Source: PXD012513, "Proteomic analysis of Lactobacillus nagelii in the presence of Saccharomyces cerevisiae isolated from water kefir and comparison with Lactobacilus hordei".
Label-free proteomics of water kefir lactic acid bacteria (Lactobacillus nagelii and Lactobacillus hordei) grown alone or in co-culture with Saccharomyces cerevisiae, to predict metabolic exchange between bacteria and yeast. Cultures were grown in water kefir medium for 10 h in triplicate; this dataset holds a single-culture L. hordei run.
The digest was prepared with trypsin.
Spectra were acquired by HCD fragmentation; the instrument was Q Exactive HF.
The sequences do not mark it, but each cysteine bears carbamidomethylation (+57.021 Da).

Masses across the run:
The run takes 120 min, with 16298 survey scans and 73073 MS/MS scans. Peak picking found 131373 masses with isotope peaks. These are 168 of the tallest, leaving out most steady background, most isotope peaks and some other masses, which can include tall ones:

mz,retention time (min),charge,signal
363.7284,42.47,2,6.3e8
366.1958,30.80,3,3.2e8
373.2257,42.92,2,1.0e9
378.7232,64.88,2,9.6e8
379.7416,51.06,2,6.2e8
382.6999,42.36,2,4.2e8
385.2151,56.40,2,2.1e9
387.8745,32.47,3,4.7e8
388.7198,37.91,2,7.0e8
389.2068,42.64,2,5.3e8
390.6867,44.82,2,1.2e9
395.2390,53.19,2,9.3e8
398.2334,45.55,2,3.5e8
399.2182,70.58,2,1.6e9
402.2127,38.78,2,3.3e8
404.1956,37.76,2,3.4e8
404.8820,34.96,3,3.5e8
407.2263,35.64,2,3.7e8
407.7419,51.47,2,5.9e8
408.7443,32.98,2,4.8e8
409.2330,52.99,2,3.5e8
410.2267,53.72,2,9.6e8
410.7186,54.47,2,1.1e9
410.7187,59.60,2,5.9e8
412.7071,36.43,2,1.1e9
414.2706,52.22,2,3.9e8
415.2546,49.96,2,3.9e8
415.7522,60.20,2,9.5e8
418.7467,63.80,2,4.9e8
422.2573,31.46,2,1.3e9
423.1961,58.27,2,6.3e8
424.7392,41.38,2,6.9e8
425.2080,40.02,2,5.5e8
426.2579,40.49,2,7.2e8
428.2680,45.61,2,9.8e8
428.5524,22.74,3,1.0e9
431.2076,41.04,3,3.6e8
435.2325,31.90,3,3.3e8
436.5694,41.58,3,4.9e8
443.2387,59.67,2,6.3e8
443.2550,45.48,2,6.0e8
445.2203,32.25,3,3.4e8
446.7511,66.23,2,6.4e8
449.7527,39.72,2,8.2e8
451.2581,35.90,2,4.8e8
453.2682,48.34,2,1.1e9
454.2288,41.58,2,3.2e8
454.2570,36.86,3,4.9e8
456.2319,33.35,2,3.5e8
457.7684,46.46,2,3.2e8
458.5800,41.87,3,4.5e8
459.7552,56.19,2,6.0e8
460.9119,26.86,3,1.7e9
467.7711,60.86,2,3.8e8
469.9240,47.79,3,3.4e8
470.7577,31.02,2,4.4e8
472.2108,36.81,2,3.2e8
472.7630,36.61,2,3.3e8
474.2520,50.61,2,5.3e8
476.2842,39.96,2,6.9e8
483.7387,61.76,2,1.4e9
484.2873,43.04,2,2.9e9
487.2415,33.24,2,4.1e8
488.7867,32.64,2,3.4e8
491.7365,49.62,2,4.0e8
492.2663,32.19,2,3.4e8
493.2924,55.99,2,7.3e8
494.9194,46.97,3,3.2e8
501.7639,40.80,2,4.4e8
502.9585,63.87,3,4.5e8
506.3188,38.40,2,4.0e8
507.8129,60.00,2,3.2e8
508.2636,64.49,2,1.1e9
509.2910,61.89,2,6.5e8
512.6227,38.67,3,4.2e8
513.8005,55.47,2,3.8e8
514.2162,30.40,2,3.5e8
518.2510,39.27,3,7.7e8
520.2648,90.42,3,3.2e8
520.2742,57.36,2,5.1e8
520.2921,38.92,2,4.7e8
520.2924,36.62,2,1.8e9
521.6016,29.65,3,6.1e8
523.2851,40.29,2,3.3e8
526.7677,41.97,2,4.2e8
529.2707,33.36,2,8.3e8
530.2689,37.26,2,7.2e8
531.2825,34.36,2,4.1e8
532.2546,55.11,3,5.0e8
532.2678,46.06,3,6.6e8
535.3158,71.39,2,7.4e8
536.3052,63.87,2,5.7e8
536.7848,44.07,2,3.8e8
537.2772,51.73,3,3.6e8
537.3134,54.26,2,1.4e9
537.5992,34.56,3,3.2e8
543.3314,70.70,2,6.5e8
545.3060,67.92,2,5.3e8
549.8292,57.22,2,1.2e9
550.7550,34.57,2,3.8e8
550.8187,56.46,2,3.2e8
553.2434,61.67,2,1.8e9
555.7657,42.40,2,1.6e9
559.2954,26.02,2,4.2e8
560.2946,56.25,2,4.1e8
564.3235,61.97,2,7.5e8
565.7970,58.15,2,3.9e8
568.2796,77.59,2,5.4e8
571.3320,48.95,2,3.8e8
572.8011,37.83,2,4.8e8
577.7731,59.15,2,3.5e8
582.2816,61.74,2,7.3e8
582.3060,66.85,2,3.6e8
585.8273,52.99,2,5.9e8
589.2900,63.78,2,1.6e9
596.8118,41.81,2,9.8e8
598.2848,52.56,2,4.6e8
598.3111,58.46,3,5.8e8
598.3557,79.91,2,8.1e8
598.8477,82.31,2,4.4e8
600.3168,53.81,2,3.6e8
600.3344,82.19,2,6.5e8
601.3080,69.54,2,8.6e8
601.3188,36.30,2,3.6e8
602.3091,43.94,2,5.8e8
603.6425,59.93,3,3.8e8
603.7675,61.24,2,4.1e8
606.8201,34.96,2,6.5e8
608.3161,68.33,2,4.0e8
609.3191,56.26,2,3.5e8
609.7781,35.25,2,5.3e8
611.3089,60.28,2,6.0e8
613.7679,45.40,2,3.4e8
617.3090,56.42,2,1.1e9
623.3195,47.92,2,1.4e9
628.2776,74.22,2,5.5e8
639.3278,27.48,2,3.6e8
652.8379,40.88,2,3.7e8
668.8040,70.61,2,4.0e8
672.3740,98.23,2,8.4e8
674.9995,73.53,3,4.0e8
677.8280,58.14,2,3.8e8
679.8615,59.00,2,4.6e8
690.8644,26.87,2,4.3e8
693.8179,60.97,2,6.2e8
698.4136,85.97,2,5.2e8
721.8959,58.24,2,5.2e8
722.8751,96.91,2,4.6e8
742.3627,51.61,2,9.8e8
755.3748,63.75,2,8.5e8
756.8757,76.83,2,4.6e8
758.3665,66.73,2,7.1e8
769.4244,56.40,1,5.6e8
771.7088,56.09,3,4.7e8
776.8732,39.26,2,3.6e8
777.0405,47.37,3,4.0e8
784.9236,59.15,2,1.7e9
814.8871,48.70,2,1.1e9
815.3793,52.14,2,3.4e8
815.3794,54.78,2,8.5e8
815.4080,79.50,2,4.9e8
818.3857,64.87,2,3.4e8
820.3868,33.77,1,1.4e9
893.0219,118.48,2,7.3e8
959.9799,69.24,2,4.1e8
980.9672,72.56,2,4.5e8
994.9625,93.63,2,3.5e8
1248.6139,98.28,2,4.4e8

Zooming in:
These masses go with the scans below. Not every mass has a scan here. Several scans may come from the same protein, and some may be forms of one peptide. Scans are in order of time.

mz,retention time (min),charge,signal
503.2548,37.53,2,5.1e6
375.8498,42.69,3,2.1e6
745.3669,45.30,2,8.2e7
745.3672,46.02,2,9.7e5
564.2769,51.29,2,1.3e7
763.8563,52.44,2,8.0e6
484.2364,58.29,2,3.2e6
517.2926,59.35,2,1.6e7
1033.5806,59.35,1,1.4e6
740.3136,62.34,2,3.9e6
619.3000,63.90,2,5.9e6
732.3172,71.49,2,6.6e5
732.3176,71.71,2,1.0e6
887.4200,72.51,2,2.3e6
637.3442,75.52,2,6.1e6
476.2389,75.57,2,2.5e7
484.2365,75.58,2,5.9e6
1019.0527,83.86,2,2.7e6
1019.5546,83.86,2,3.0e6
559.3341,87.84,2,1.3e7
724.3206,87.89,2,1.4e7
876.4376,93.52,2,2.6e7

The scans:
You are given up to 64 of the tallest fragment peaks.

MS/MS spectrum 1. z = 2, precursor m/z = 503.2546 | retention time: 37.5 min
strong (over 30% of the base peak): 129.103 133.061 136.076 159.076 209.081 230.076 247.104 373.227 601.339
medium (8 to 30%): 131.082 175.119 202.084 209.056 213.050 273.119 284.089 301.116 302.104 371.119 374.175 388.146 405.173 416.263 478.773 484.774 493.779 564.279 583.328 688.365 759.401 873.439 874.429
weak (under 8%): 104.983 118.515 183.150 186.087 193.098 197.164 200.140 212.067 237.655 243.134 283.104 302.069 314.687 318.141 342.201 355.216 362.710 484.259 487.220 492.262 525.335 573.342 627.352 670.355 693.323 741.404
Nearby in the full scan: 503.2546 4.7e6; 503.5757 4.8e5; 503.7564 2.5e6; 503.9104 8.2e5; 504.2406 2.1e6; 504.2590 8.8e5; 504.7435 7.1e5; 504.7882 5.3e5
Sequences that fit:
1. KMIEVSANN [secure, 99%]
From: Gamma-glutamyl-gamma-aminobutyrate hydrolase (BSQ49_09420, A0A3Q8CA13, Liquorilactobacillus hordei)
Fragment annotation: SA-CO internal 131.08; y1 133.06; SA internal 159.08; AN internal 186.09; y2-NH3 230.08; IE internal 243.13; y2 247.10; SAN internal 273.12; y3-NH3 301.12; y3 318.14; IEV internal 342.20; b3-H2O 355.22; b3 373.23; MIE internal 374.18; y4-NH3 388.15; y4 405.17; b4-H2O 484.26; y5-NH3 487.22; a5 573.34; b5-H2O 583.33; b5 601.34; b6-H2O 670.36; b6 688.37; b7 759.40

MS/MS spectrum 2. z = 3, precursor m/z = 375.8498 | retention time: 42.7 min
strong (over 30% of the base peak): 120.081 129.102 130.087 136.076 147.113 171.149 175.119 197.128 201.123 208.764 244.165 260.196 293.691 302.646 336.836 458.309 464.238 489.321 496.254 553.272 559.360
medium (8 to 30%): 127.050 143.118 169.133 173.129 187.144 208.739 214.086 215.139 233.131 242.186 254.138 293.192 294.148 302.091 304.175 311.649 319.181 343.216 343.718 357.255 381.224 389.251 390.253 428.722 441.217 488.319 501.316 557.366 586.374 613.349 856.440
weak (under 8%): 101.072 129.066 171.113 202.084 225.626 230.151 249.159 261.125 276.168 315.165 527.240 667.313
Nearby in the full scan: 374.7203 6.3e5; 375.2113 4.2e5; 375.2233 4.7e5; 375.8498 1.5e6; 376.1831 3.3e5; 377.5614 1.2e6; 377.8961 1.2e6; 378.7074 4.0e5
Sequences that fit: unassigned

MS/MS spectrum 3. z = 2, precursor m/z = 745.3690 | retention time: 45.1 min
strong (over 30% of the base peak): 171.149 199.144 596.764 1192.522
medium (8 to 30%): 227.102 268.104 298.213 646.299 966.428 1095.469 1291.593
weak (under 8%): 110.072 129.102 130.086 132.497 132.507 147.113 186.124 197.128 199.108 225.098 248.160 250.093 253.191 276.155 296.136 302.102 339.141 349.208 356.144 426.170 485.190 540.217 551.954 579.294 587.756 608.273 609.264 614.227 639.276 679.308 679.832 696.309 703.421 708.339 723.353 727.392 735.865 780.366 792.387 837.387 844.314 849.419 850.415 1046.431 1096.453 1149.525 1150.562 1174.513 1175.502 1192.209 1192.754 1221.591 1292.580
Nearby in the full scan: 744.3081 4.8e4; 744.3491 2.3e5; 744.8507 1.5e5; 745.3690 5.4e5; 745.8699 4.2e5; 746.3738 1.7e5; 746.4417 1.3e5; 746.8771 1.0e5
Sequences that fit:
1. VVVPEEEETETTK [secure, 99%]
From: Transcription termination/antitermination protein NusG (nusG, A0A3Q8CCH1, Liquorilactobacillus hordei)
Fragment annotation: y1-H2O 129.10; y1-NH3 130.09; y1 147.11; a2 171.15; VP internal 197.13; PE-CO internal 199.11; b2 199.14; PE internal 227.10; y2 248.16; b3 298.21; y3 349.21; PEE internal 356.14; PEEE internal 485.19; y5 579.29; y10-H2O^2+ 587.76; y10^2+ 596.76; PEEEE internal 614.23; y11^2+ 646.30; y6 708.34; y7 837.39; y8 966.43; y9 1095.47; y10-H2O 1174.51; y10-NH3 1175.50; y10 1192.52; y11 1291.59

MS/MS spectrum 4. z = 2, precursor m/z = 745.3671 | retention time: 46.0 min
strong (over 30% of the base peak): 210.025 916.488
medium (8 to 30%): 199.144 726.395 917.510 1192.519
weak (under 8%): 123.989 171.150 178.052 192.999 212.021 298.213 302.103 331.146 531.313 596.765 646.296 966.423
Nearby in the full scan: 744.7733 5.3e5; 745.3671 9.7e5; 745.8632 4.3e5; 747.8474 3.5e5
The same precursor as scan 3. Shared peaks include that scan's b2, b3, y8, y10, y10^2+ and y11^2+.
Sequences that fit:
1. VVVPEEEETETTK [probable, 90%]
From: Transcription termination/antitermination protein NusG (nusG, A0A3Q8CCH1, Liquorilactobacillus hordei)
Fragment annotation: a2 171.15; b2 199.14; b3 298.21; y10^2+ 596.77; y11^2+ 646.30; y8 966.42; y10 1192.52

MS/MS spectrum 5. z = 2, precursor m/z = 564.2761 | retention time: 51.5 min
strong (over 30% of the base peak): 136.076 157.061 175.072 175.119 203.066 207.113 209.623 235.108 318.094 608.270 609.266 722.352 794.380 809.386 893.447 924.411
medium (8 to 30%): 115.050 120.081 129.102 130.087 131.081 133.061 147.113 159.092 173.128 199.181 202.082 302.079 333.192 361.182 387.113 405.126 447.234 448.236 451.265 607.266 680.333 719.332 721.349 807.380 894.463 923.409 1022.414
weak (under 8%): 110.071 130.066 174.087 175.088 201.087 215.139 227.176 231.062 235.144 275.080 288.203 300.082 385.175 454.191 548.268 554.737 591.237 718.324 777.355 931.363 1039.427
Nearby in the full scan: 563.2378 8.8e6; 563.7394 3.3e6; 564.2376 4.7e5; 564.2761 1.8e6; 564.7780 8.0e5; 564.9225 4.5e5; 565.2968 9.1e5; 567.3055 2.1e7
Sequences that fit:
1. AYVNNDYIR [secure, 99%]
From: Gamma-glutamyl-gamma-aminobutyrate hydrolase (BSQ49_09420, A0A3Q8CA13, Liquorilactobacillus hordei)
Fragment annotation: immonium Y 136.08; y1 175.12; a2 207.11; b2 235.11; y2 288.20; y3 451.27; y5 680.33; y6-NH3 777.36; y6 794.38; y7 893.45

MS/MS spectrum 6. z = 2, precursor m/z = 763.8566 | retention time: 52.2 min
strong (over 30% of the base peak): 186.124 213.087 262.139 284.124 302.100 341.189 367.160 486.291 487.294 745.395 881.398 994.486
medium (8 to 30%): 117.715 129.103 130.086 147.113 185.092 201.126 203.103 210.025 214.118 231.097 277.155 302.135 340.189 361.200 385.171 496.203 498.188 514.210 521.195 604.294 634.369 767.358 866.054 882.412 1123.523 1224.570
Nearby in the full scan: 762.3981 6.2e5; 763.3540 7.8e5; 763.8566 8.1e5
Sequences that fit:
1. ETATELNYDQVDK selected as M+1 [secure, 99%]
From: Transcription termination/antitermination protein NusG (nusG, A0A3Q8CCH1, Liquorilactobacillus hordei)
Fragment annotation: y1-H2O 129.10; y1-NH3 130.09; y1 147.11; a2 203.10; b2-H2O 213.09; b2 231.10; y2 262.14; b3-H2O 284.12; b3 302.14; b4-H2O 385.17; b5-H2O 514.21; NYDQ internal 521.20; y5 604.29; y6 767.36; y7 881.40; y8 994.49; y9 1123.52; y10 1224.57

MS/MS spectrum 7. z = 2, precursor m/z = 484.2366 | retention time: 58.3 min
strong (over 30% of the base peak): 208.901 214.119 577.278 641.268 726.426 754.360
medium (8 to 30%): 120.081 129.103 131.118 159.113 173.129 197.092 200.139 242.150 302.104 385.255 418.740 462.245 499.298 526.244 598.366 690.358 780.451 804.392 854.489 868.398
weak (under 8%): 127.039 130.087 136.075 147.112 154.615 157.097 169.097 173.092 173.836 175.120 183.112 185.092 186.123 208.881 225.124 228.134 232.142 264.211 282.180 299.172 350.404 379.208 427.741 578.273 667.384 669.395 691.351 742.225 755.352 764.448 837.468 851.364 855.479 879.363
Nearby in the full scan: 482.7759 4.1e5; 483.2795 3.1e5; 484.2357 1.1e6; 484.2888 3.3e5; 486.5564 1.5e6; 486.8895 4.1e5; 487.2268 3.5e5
Sequences that fit:
1. VNIDM[Oxidation]FGR [secure, 99%]
From: Transcription termination/antitermination protein NusG (nusG, A0A3Q8CCH1, Liquorilactobacillus hordei)
Fragment annotation: immonium F 120.08; y1 175.12; a2 186.12; b2-NH3 197.09; b2 214.12; y2 232.14; y3 379.21; y4-CH4SO 462.25; y4 526.24; y5 641.27; y6-CH4SO 690.36; y6 754.36; y7-NH3 851.36; y7 868.40

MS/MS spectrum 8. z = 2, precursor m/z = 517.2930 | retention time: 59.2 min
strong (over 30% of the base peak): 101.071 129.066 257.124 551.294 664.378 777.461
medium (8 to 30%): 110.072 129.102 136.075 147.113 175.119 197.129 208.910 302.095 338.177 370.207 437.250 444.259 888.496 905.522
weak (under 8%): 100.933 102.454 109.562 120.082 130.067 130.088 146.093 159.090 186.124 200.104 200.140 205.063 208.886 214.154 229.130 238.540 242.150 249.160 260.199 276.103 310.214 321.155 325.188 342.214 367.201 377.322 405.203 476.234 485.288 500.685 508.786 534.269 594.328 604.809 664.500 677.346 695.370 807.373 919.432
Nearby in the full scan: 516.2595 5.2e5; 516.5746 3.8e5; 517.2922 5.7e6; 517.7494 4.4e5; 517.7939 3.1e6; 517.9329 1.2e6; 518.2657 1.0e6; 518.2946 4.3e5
Sequences that fit:
1. GAQIINVYR [secure, 99%]
From: Gamma-glutamyl-gamma-aminobutyrate hydrolase (BSQ49_09420, A0A3Q8CA13, Liquorilactobacillus hordei)
Fragment annotation: a2 101.07; b2 129.07; immonium Y 136.08; y1 175.12; AQ internal 200.10; QI-CO internal 214.15; a3 229.13; QI internal 242.15; b3 257.12; y2-NH3 321.16; a4 342.21; b4 370.21; y3 437.25; y4-NH3 534.27; y4 551.29; y5 664.38; y6 777.46; y7-NH3 888.50; y7 905.52

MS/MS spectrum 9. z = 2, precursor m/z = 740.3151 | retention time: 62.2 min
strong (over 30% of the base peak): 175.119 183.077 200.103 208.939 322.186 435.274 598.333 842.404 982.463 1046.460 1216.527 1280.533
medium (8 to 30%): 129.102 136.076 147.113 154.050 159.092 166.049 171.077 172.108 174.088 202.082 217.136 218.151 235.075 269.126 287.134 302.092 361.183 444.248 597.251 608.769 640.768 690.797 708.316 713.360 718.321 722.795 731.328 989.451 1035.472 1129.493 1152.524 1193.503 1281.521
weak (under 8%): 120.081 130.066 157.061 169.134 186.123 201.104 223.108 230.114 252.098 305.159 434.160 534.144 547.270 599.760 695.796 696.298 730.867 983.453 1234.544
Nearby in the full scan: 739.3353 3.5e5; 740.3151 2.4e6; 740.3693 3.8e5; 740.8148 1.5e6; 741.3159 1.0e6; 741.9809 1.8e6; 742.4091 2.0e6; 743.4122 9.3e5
Sequences that fit:
1. AQSM[Oxidation]GM[Oxidation]EDYIFR [secure, 99%]
From: Transcription termination/antitermination protein NusG (nusG, A0A3Q8CCH1, Liquorilactobacillus hordei)
Fragment annotation: immonium F 120.08; immonium Y 136.08; a2 172.11; y1 175.12; b2-NH3 183.08; b2 200.10; b2 isotope 201.10; SM[Oxidation] internal 235.08; b3-H2O 269.13; b3 287.13; y2-NH3 305.16; y2 322.19; y3 435.27; y9^2+ 597.25; y4 598.33; y10-CH4SO^2+ 608.77; y10^2+ 640.77; y11-H2O^2+ 695.80; y11-H2O^2+ isotope 696.30; prec-CH4SO^2+ 708.32; y5 713.36; y6 842.40; y8-CH4SO 982.46; y7 989.45; y8 1046.46; y9-CH4SO 1129.49; y9 1193.50; y10-CH4SO 1216.53; y10 1280.53

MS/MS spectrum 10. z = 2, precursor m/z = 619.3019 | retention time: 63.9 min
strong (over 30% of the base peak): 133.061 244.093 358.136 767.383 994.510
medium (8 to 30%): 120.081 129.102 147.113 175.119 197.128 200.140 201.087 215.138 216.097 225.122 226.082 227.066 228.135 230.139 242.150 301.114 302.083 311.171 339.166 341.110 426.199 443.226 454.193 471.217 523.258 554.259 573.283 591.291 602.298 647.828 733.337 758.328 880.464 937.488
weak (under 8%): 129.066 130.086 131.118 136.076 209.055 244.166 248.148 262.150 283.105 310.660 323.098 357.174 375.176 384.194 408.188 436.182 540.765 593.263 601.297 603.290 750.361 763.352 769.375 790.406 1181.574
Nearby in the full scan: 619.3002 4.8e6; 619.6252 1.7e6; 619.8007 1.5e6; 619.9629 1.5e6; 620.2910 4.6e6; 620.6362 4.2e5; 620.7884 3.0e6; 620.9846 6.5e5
Sequences that fit:
1. DQGGIFPGYQR [secure, 99%]
From: Gamma-glutamyl-gamma-aminobutyrate hydrolase (BSQ49_09420, A0A3Q8CA13, Liquorilactobacillus hordei)
Fragment annotation: immonium F 120.08; immonium Y 136.08; y1 175.12; a2 216.10; b2-H2O 226.08; b2-NH3 227.07; GGI internal 228.14; b2 244.09; b3-H2O 283.11; b3 301.11; y5^2+ 310.66; b4-NH3 341.11; b4 358.14; y6^2+ 384.19; a5 443.23; b5-NH3 454.19; b5 471.22; y4 523.26; y5-NH3 603.29; y6-NH3 750.36; y6 767.38; y7 880.46; y8 937.49; y9 994.51

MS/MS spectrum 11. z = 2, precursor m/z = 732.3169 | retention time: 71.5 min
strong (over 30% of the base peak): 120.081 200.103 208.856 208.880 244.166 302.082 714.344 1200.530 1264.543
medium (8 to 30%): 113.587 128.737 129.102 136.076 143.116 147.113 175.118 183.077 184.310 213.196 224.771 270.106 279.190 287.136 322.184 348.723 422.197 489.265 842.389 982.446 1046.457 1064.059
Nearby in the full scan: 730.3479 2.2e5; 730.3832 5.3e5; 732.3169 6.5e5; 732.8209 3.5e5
Relative to scan 9, this peptide measures about 16.00 Da lighter. Recurring here: scan 9's b2, b3, y1, y2, y6 and y8. Shifted by that mass: scan 9's y10 to 1264.54.
Sequences that fit:
1. AQSMGM[Oxidation]EDYIFR [secure, 98%]
From: Transcription termination/antitermination protein NusG (nusG, A0A3Q8CCH1, Liquorilactobacillus hordei)
Fragment annotation: immonium F 120.08; immonium Y 136.08; y1 175.12; b2-NH3 183.08; b2 200.10; b3-NH3 270.11; b3 287.14; y2 322.18; y6 842.39; y8 1046.46; y10-CH4SO 1200.53; y10 1264.54

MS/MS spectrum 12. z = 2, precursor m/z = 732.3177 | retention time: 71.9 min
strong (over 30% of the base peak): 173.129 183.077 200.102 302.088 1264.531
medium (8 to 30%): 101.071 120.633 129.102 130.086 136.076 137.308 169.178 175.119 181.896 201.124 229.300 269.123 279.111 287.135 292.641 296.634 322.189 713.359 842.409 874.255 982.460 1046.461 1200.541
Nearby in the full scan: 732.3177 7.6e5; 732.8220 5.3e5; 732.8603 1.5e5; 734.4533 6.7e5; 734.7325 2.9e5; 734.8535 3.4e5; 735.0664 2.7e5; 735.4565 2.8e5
Same precursor as scan 11 and at about the same time. Shared peaks include that scan's b2, b3, y1, y2, y8 and y10.
Sequences that fit:
1. AQSMGM[Oxidation]EDYIFR [secure, 99%]
From: Transcription termination/antitermination protein NusG (nusG, A0A3Q8CCH1, Liquorilactobacillus hordei)
Fragment annotation: immonium Q 101.07; immonium Y 136.08; y1 175.12; b2-NH3 183.08; b2 200.10; b3-H2O 269.12; b3 287.14; y2 322.19; y5 713.36; y6 842.41; y8-CH4SO 982.46; y8 1046.46; y10-CH4SO 1200.54; y10 1264.53

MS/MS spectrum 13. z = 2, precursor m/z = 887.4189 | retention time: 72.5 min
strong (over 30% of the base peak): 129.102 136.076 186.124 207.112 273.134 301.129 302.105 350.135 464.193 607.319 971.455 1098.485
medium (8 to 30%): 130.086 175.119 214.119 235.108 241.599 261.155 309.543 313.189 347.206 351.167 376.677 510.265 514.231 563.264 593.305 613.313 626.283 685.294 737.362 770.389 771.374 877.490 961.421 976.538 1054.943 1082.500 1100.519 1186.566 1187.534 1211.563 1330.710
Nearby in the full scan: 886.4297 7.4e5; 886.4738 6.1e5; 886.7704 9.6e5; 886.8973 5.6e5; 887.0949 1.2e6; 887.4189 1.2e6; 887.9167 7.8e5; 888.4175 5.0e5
Sequences that fit:
1. NWYVLHTYSGYENK [probable, 90%]
From: Transcription termination/antitermination protein NusG (nusG, A0A3Q8CCH1, Liquorilactobacillus hordei)
Fragment annotation: y1-H2O 129.10; y1-NH3 130.09; immonium Y 136.08; y2 261.16; a2 273.13; b2 301.13; GYE internal 350.14; b3 464.19; b4 563.26; y12^2+ 737.36; y8 961.42; y9 1098.49; y10 1211.56

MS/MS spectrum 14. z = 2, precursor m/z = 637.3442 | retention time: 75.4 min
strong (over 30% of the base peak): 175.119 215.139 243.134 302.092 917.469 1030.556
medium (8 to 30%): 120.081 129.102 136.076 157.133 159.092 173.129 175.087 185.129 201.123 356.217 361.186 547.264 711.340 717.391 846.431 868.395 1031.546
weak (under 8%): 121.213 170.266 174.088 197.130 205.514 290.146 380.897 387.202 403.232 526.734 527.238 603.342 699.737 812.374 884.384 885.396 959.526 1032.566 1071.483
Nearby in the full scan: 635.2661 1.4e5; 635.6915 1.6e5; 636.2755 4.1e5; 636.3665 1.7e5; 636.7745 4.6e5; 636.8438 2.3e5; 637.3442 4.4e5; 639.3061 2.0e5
Sequences that fit:
1. IEIAENSLLDR selected as M+1 [secure, 99%]
From: Gamma-glutamyl-gamma-aminobutyrate hydrolase (BSQ49_09420, A0A3Q8CA13, Liquorilactobacillus hordei)
Fragment annotation: IA-CO internal 157.13; SL-CO internal 173.13; y1 175.12; IA internal 185.13; SL internal 201.12; a2 215.14; b2 243.13; y2 290.15; b3 356.22; y3 403.23; y5 603.34; y6 717.39; y7 846.43; y8 917.47; y9 1030.56

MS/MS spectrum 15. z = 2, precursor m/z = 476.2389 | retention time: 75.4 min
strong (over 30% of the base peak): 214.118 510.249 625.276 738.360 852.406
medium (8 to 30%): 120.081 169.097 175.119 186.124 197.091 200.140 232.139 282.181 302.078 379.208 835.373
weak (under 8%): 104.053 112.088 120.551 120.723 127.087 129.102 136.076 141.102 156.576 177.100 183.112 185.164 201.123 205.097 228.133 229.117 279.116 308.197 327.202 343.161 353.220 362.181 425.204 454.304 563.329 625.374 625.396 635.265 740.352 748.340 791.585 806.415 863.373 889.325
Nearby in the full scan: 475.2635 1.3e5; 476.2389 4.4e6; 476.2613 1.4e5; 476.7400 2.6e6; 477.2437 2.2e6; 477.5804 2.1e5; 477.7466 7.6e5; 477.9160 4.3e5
Relative to scan 7, this peptide measures about 16.00 Da lighter. The peaks in common include scan 7's b2, y1, y2 and y3. Moved by the same mass: scan 7's y4 to 510.25, y5 to 625.28, y6 to 738.36, y7 to 852.41.
Sequences that fit:
1. VNIDMFGR [secure, 99%]
From: Transcription termination/antitermination protein NusG (nusG, A0A3Q8CCH1, Liquorilactobacillus hordei)
Fragment annotation: immonium M 104.05; immonium R-NH3 112.09; immonium F 120.08; y1 175.12; FG-CO internal 177.10; a2 186.12; b2-NH3 197.09; NI-CO internal 200.14; ID-CO internal 201.12; FG internal 205.10; b2 214.12; NI internal 228.13; ID internal 229.12; y2 232.14; MF internal 279.12; b3 327.20; NID internal 343.16; y3-NH3 362.18; y3 379.21; b4-NH3 425.20; y4 510.25; y5 625.28; y6 738.36; y7-NH3 835.37; y7 852.41

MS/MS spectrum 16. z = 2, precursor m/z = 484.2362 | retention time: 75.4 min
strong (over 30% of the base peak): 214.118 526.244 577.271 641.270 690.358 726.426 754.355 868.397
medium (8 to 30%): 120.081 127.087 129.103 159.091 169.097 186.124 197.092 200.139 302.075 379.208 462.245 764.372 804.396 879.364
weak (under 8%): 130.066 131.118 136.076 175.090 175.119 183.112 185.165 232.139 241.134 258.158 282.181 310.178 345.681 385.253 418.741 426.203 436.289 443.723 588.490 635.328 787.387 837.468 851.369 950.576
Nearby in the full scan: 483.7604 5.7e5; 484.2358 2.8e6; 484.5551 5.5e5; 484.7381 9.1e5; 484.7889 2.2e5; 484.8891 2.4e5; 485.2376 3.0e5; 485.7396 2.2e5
Same precursor as scan 7, but 17 min later. Recurring here: that scan's b2, y1, y2, y3, y4, y5, y6 and y7.
Sequences that fit:
1. VNIDM[Oxidation]FGR [secure, 99%]
From: Transcription termination/antitermination protein NusG (nusG, A0A3Q8CCH1, Liquorilactobacillus hordei)
Fragment annotation: immonium F 120.08; y1 175.12; a2 186.12; b2-NH3 197.09; b2 214.12; y2 232.14; b3-NH3 310.18; y3 379.21; y4-CH4SO 462.25; y4 526.24; y5-CH4SO 577.27; y5 641.27; y6-CH4SO 690.36; y6 754.36; y7-CH4SO 804.40; y7-NH3 851.37; y7 868.40

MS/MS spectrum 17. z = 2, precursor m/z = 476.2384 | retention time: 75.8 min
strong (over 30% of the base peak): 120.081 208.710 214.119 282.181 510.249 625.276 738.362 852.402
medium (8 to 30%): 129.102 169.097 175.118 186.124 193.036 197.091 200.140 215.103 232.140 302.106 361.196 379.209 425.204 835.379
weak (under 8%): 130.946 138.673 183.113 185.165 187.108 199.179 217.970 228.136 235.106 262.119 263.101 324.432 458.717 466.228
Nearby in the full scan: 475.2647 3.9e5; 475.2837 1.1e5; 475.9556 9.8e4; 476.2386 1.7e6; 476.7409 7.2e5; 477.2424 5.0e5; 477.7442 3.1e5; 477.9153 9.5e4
Same precursor as scan 15 and at about the same time. Recurring here: that scan's b2, y1, y2, y3, y4, y5, y6 and y7.
Sequences that fit:
1. VNIDMFGR [secure, 99%]
From: Transcription termination/antitermination protein NusG (nusG, A0A3Q8CCH1, Liquorilactobacillus hordei)
Fragment annotation: immonium F 120.08; y1 175.12; a2 186.12; b2-NH3 197.09; NI-CO internal 200.14; b2 214.12; NI internal 228.14; y2 232.14; y3-H2O 361.20; y3 379.21; b4-NH3 425.20; y4 510.25; y5 625.28; y6 738.36; y7-NH3 835.38; y7 852.40

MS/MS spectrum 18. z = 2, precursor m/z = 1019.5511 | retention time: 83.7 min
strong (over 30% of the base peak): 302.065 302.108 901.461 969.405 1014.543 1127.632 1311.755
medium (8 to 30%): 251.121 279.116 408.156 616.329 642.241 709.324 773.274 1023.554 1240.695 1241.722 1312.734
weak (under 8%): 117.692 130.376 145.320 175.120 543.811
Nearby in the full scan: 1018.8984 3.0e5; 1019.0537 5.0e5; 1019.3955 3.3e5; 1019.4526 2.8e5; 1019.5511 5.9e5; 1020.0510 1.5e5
Sequences that fit:
1. AVNNNGGVALILPTSPAETAK selected as M+1 [probable, 85%]
From: Gamma-glutamyl-gamma-aminobutyrate hydrolase (BSQ49_09420, A0A3Q8CA13, Liquorilactobacillus hordei)
Fragment annotation: y6 616.33; b8-NH3 709.32; y9 901.46; y10 1014.54; b11 1023.55; y11 1127.63; y12 1240.70; y13 1311.76

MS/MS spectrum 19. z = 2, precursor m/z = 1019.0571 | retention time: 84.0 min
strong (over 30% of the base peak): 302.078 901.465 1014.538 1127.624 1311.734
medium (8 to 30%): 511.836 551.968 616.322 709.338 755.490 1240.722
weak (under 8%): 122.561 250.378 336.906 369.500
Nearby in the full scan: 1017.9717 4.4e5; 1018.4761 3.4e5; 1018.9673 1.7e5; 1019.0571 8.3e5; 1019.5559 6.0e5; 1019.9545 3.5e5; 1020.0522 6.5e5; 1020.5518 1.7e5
Sequences that fit:
1. AVNNNGGVALILPTSPAETAK [probable, 90%]
From: Gamma-glutamyl-gamma-aminobutyrate hydrolase (BSQ49_09420, A0A3Q8CA13, Liquorilactobacillus hordei)
Fragment annotation: y6 616.32; b8-NH3 709.34; y9 901.47; y10 1014.54; y11 1127.62; y12 1240.72; y13 1311.73

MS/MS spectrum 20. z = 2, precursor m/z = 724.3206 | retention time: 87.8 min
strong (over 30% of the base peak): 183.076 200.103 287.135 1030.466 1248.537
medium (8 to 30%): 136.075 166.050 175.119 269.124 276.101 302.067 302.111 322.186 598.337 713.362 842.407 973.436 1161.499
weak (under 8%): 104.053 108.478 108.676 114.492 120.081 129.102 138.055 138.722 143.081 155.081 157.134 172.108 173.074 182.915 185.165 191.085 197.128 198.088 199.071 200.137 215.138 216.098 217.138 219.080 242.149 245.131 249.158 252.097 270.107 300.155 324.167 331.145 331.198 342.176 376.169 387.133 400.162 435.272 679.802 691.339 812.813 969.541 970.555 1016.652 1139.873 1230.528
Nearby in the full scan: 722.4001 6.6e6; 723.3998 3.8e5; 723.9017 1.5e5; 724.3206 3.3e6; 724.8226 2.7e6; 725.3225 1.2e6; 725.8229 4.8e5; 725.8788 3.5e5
Relative to scan 11, the neutral mass is about 15.99 Da lighter. The peaks in common include that scan's b2, b3, y1, y2 and y6. Moved by the same mass: that scan's y8 to 1030.47, y10 to 1248.54.
Sequences that fit:
1. AQSMGMEDYIFR [secure, 99%]
From: Transcription termination/antitermination protein NusG (nusG, A0A3Q8CCH1, Liquorilactobacillus hordei)
Fragment annotation: immonium M 104.05; immonium F 120.08; immonium Y 136.08; a2 172.11; y1 175.12; b2-NH3 183.08; SM-CO internal 191.09; QS-H2O internal 198.09; b2 200.10; QS internal 216.10; SM internal 219.08; b3-H2O 269.12; b3-NH3 270.11; SMG internal 276.10; b3 287.14; y2 322.19; b4-H2O 400.16; y3 435.27; y4 598.34; y11-H2O^2+ 679.80; y5 713.36; y6 842.41; y7 973.44; y8 1030.47; y9 1161.50; y10-H2O 1230.53; y10 1248.54

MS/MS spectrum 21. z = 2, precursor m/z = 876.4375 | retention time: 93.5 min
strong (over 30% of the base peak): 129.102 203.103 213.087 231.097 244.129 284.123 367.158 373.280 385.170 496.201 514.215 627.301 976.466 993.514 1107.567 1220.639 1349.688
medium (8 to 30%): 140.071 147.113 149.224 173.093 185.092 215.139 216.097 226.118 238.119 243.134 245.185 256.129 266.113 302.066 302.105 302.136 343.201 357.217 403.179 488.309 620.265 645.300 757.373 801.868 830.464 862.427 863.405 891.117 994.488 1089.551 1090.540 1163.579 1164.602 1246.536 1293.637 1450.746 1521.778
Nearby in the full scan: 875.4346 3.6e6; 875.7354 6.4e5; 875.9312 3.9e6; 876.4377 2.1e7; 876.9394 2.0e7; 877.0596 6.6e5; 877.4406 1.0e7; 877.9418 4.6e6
Sequences that fit:
1. ETATELNYDQVDKLI [secure, 99%]
From: Transcription termination/antitermination protein NusG (nusG, A0A3Q8CCH1, Liquorilactobacillus hordei)
Fragment annotation: TA internal 173.09; a2 203.10; b2-H2O 213.09; EL-CO internal 215.14; b2 231.10; EL internal 243.13; DK internal 244.13; y2 245.19; b3-H2O 284.12; b3 302.14; y3 373.28; b4-H2O 385.17; b4 403.18; y4 488.31; b5-H2O 514.22; b6-H2O 627.30; b6 645.30; y7 830.46; y8 993.51; y9-H2O 1089.55; y9-NH3 1090.54; y9 1107.57; y10 1220.64; b11-H2O 1246.54; y11 1349.69; y12 1450.75; y13 1521.78

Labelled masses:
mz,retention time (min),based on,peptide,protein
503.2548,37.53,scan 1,KMIEVSANN,Gamma-glutamyl-gamma-aminobutyrate hydrolase (A0A3Q8CA13)
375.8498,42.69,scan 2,unlabelled,-
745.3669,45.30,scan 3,VVVPEEEETETTK,nusG
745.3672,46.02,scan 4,VVVPEEEETETTK,nusG
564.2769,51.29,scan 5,AYVNNDYIR,Gamma-glutamyl-gamma-aminobutyrate hydrolase (A0A3Q8CA13)
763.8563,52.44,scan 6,ETATELNYDQVDK selected as M+1,nusG
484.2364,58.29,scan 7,VNIDM[Oxidation]FGR,nusG
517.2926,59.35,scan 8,GAQIINVYR,Gamma-glutamyl-gamma-aminobutyrate hydrolase (A0A3Q8CA13)
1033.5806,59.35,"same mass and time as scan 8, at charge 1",GAQIINVYR,Gamma-glutamyl-gamma-aminobutyrate hydrolase (A0A3Q8CA13)
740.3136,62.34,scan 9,AQSM[Oxidation]GM[Oxidation]EDYIFR,nusG
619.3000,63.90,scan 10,DQGGIFPGYQR,Gamma-glutamyl-gamma-aminobutyrate hydrolase (A0A3Q8CA13)
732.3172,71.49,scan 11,AQSMGM[Oxidation]EDYIFR,nusG
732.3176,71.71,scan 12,AQSMGM[Oxidation]EDYIFR,nusG
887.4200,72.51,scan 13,NWYVLHTYSGYENK,nusG
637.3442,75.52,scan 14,IEIAENSLLDR selected as M+1,Gamma-glutamyl-gamma-aminobutyrate hydrolase (A0A3Q8CA13)
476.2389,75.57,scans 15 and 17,VNIDMFGR,nusG
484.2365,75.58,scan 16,VNIDM[Oxidation]FGR,nusG
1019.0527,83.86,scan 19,AVNNNGGVALILPTSPAETAK,Gamma-glutamyl-gamma-aminobutyrate hydrolase (A0A3Q8CA13)
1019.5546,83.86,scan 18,AVNNNGGVALILPTSPAETAK selected as M+1,Gamma-glutamyl-gamma-aminobutyrate hydrolase (A0A3Q8CA13)
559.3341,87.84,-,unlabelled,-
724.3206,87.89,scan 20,AQSMGMEDYIFR,nusG
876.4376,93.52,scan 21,ETATELNYDQVDKLI,nusG

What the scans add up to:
- Scans 1, 5, 8, 10, 14, 18 and 19: 6 peptides of Gamma-glutamyl-gamma-aminobutyrate hydrolase (BSQ49_09420, A0A3Q8CA13, Liquorilactobacillus hordei). These scans cover residues 16-56, 117-125, 156-166 and 235-243 of its 243 residues.
- Scans 3, 4, 6, 7, 9, 11, 12, 13, 15, 16, 17, 20 and 21: 6 peptides of Transcription termination/antitermination protein NusG (nusG, A0A3Q8CCH1, Liquorilactobacillus hordei). These scans cover residues 8-21, 30-54 and 161-183 of its 183 residues.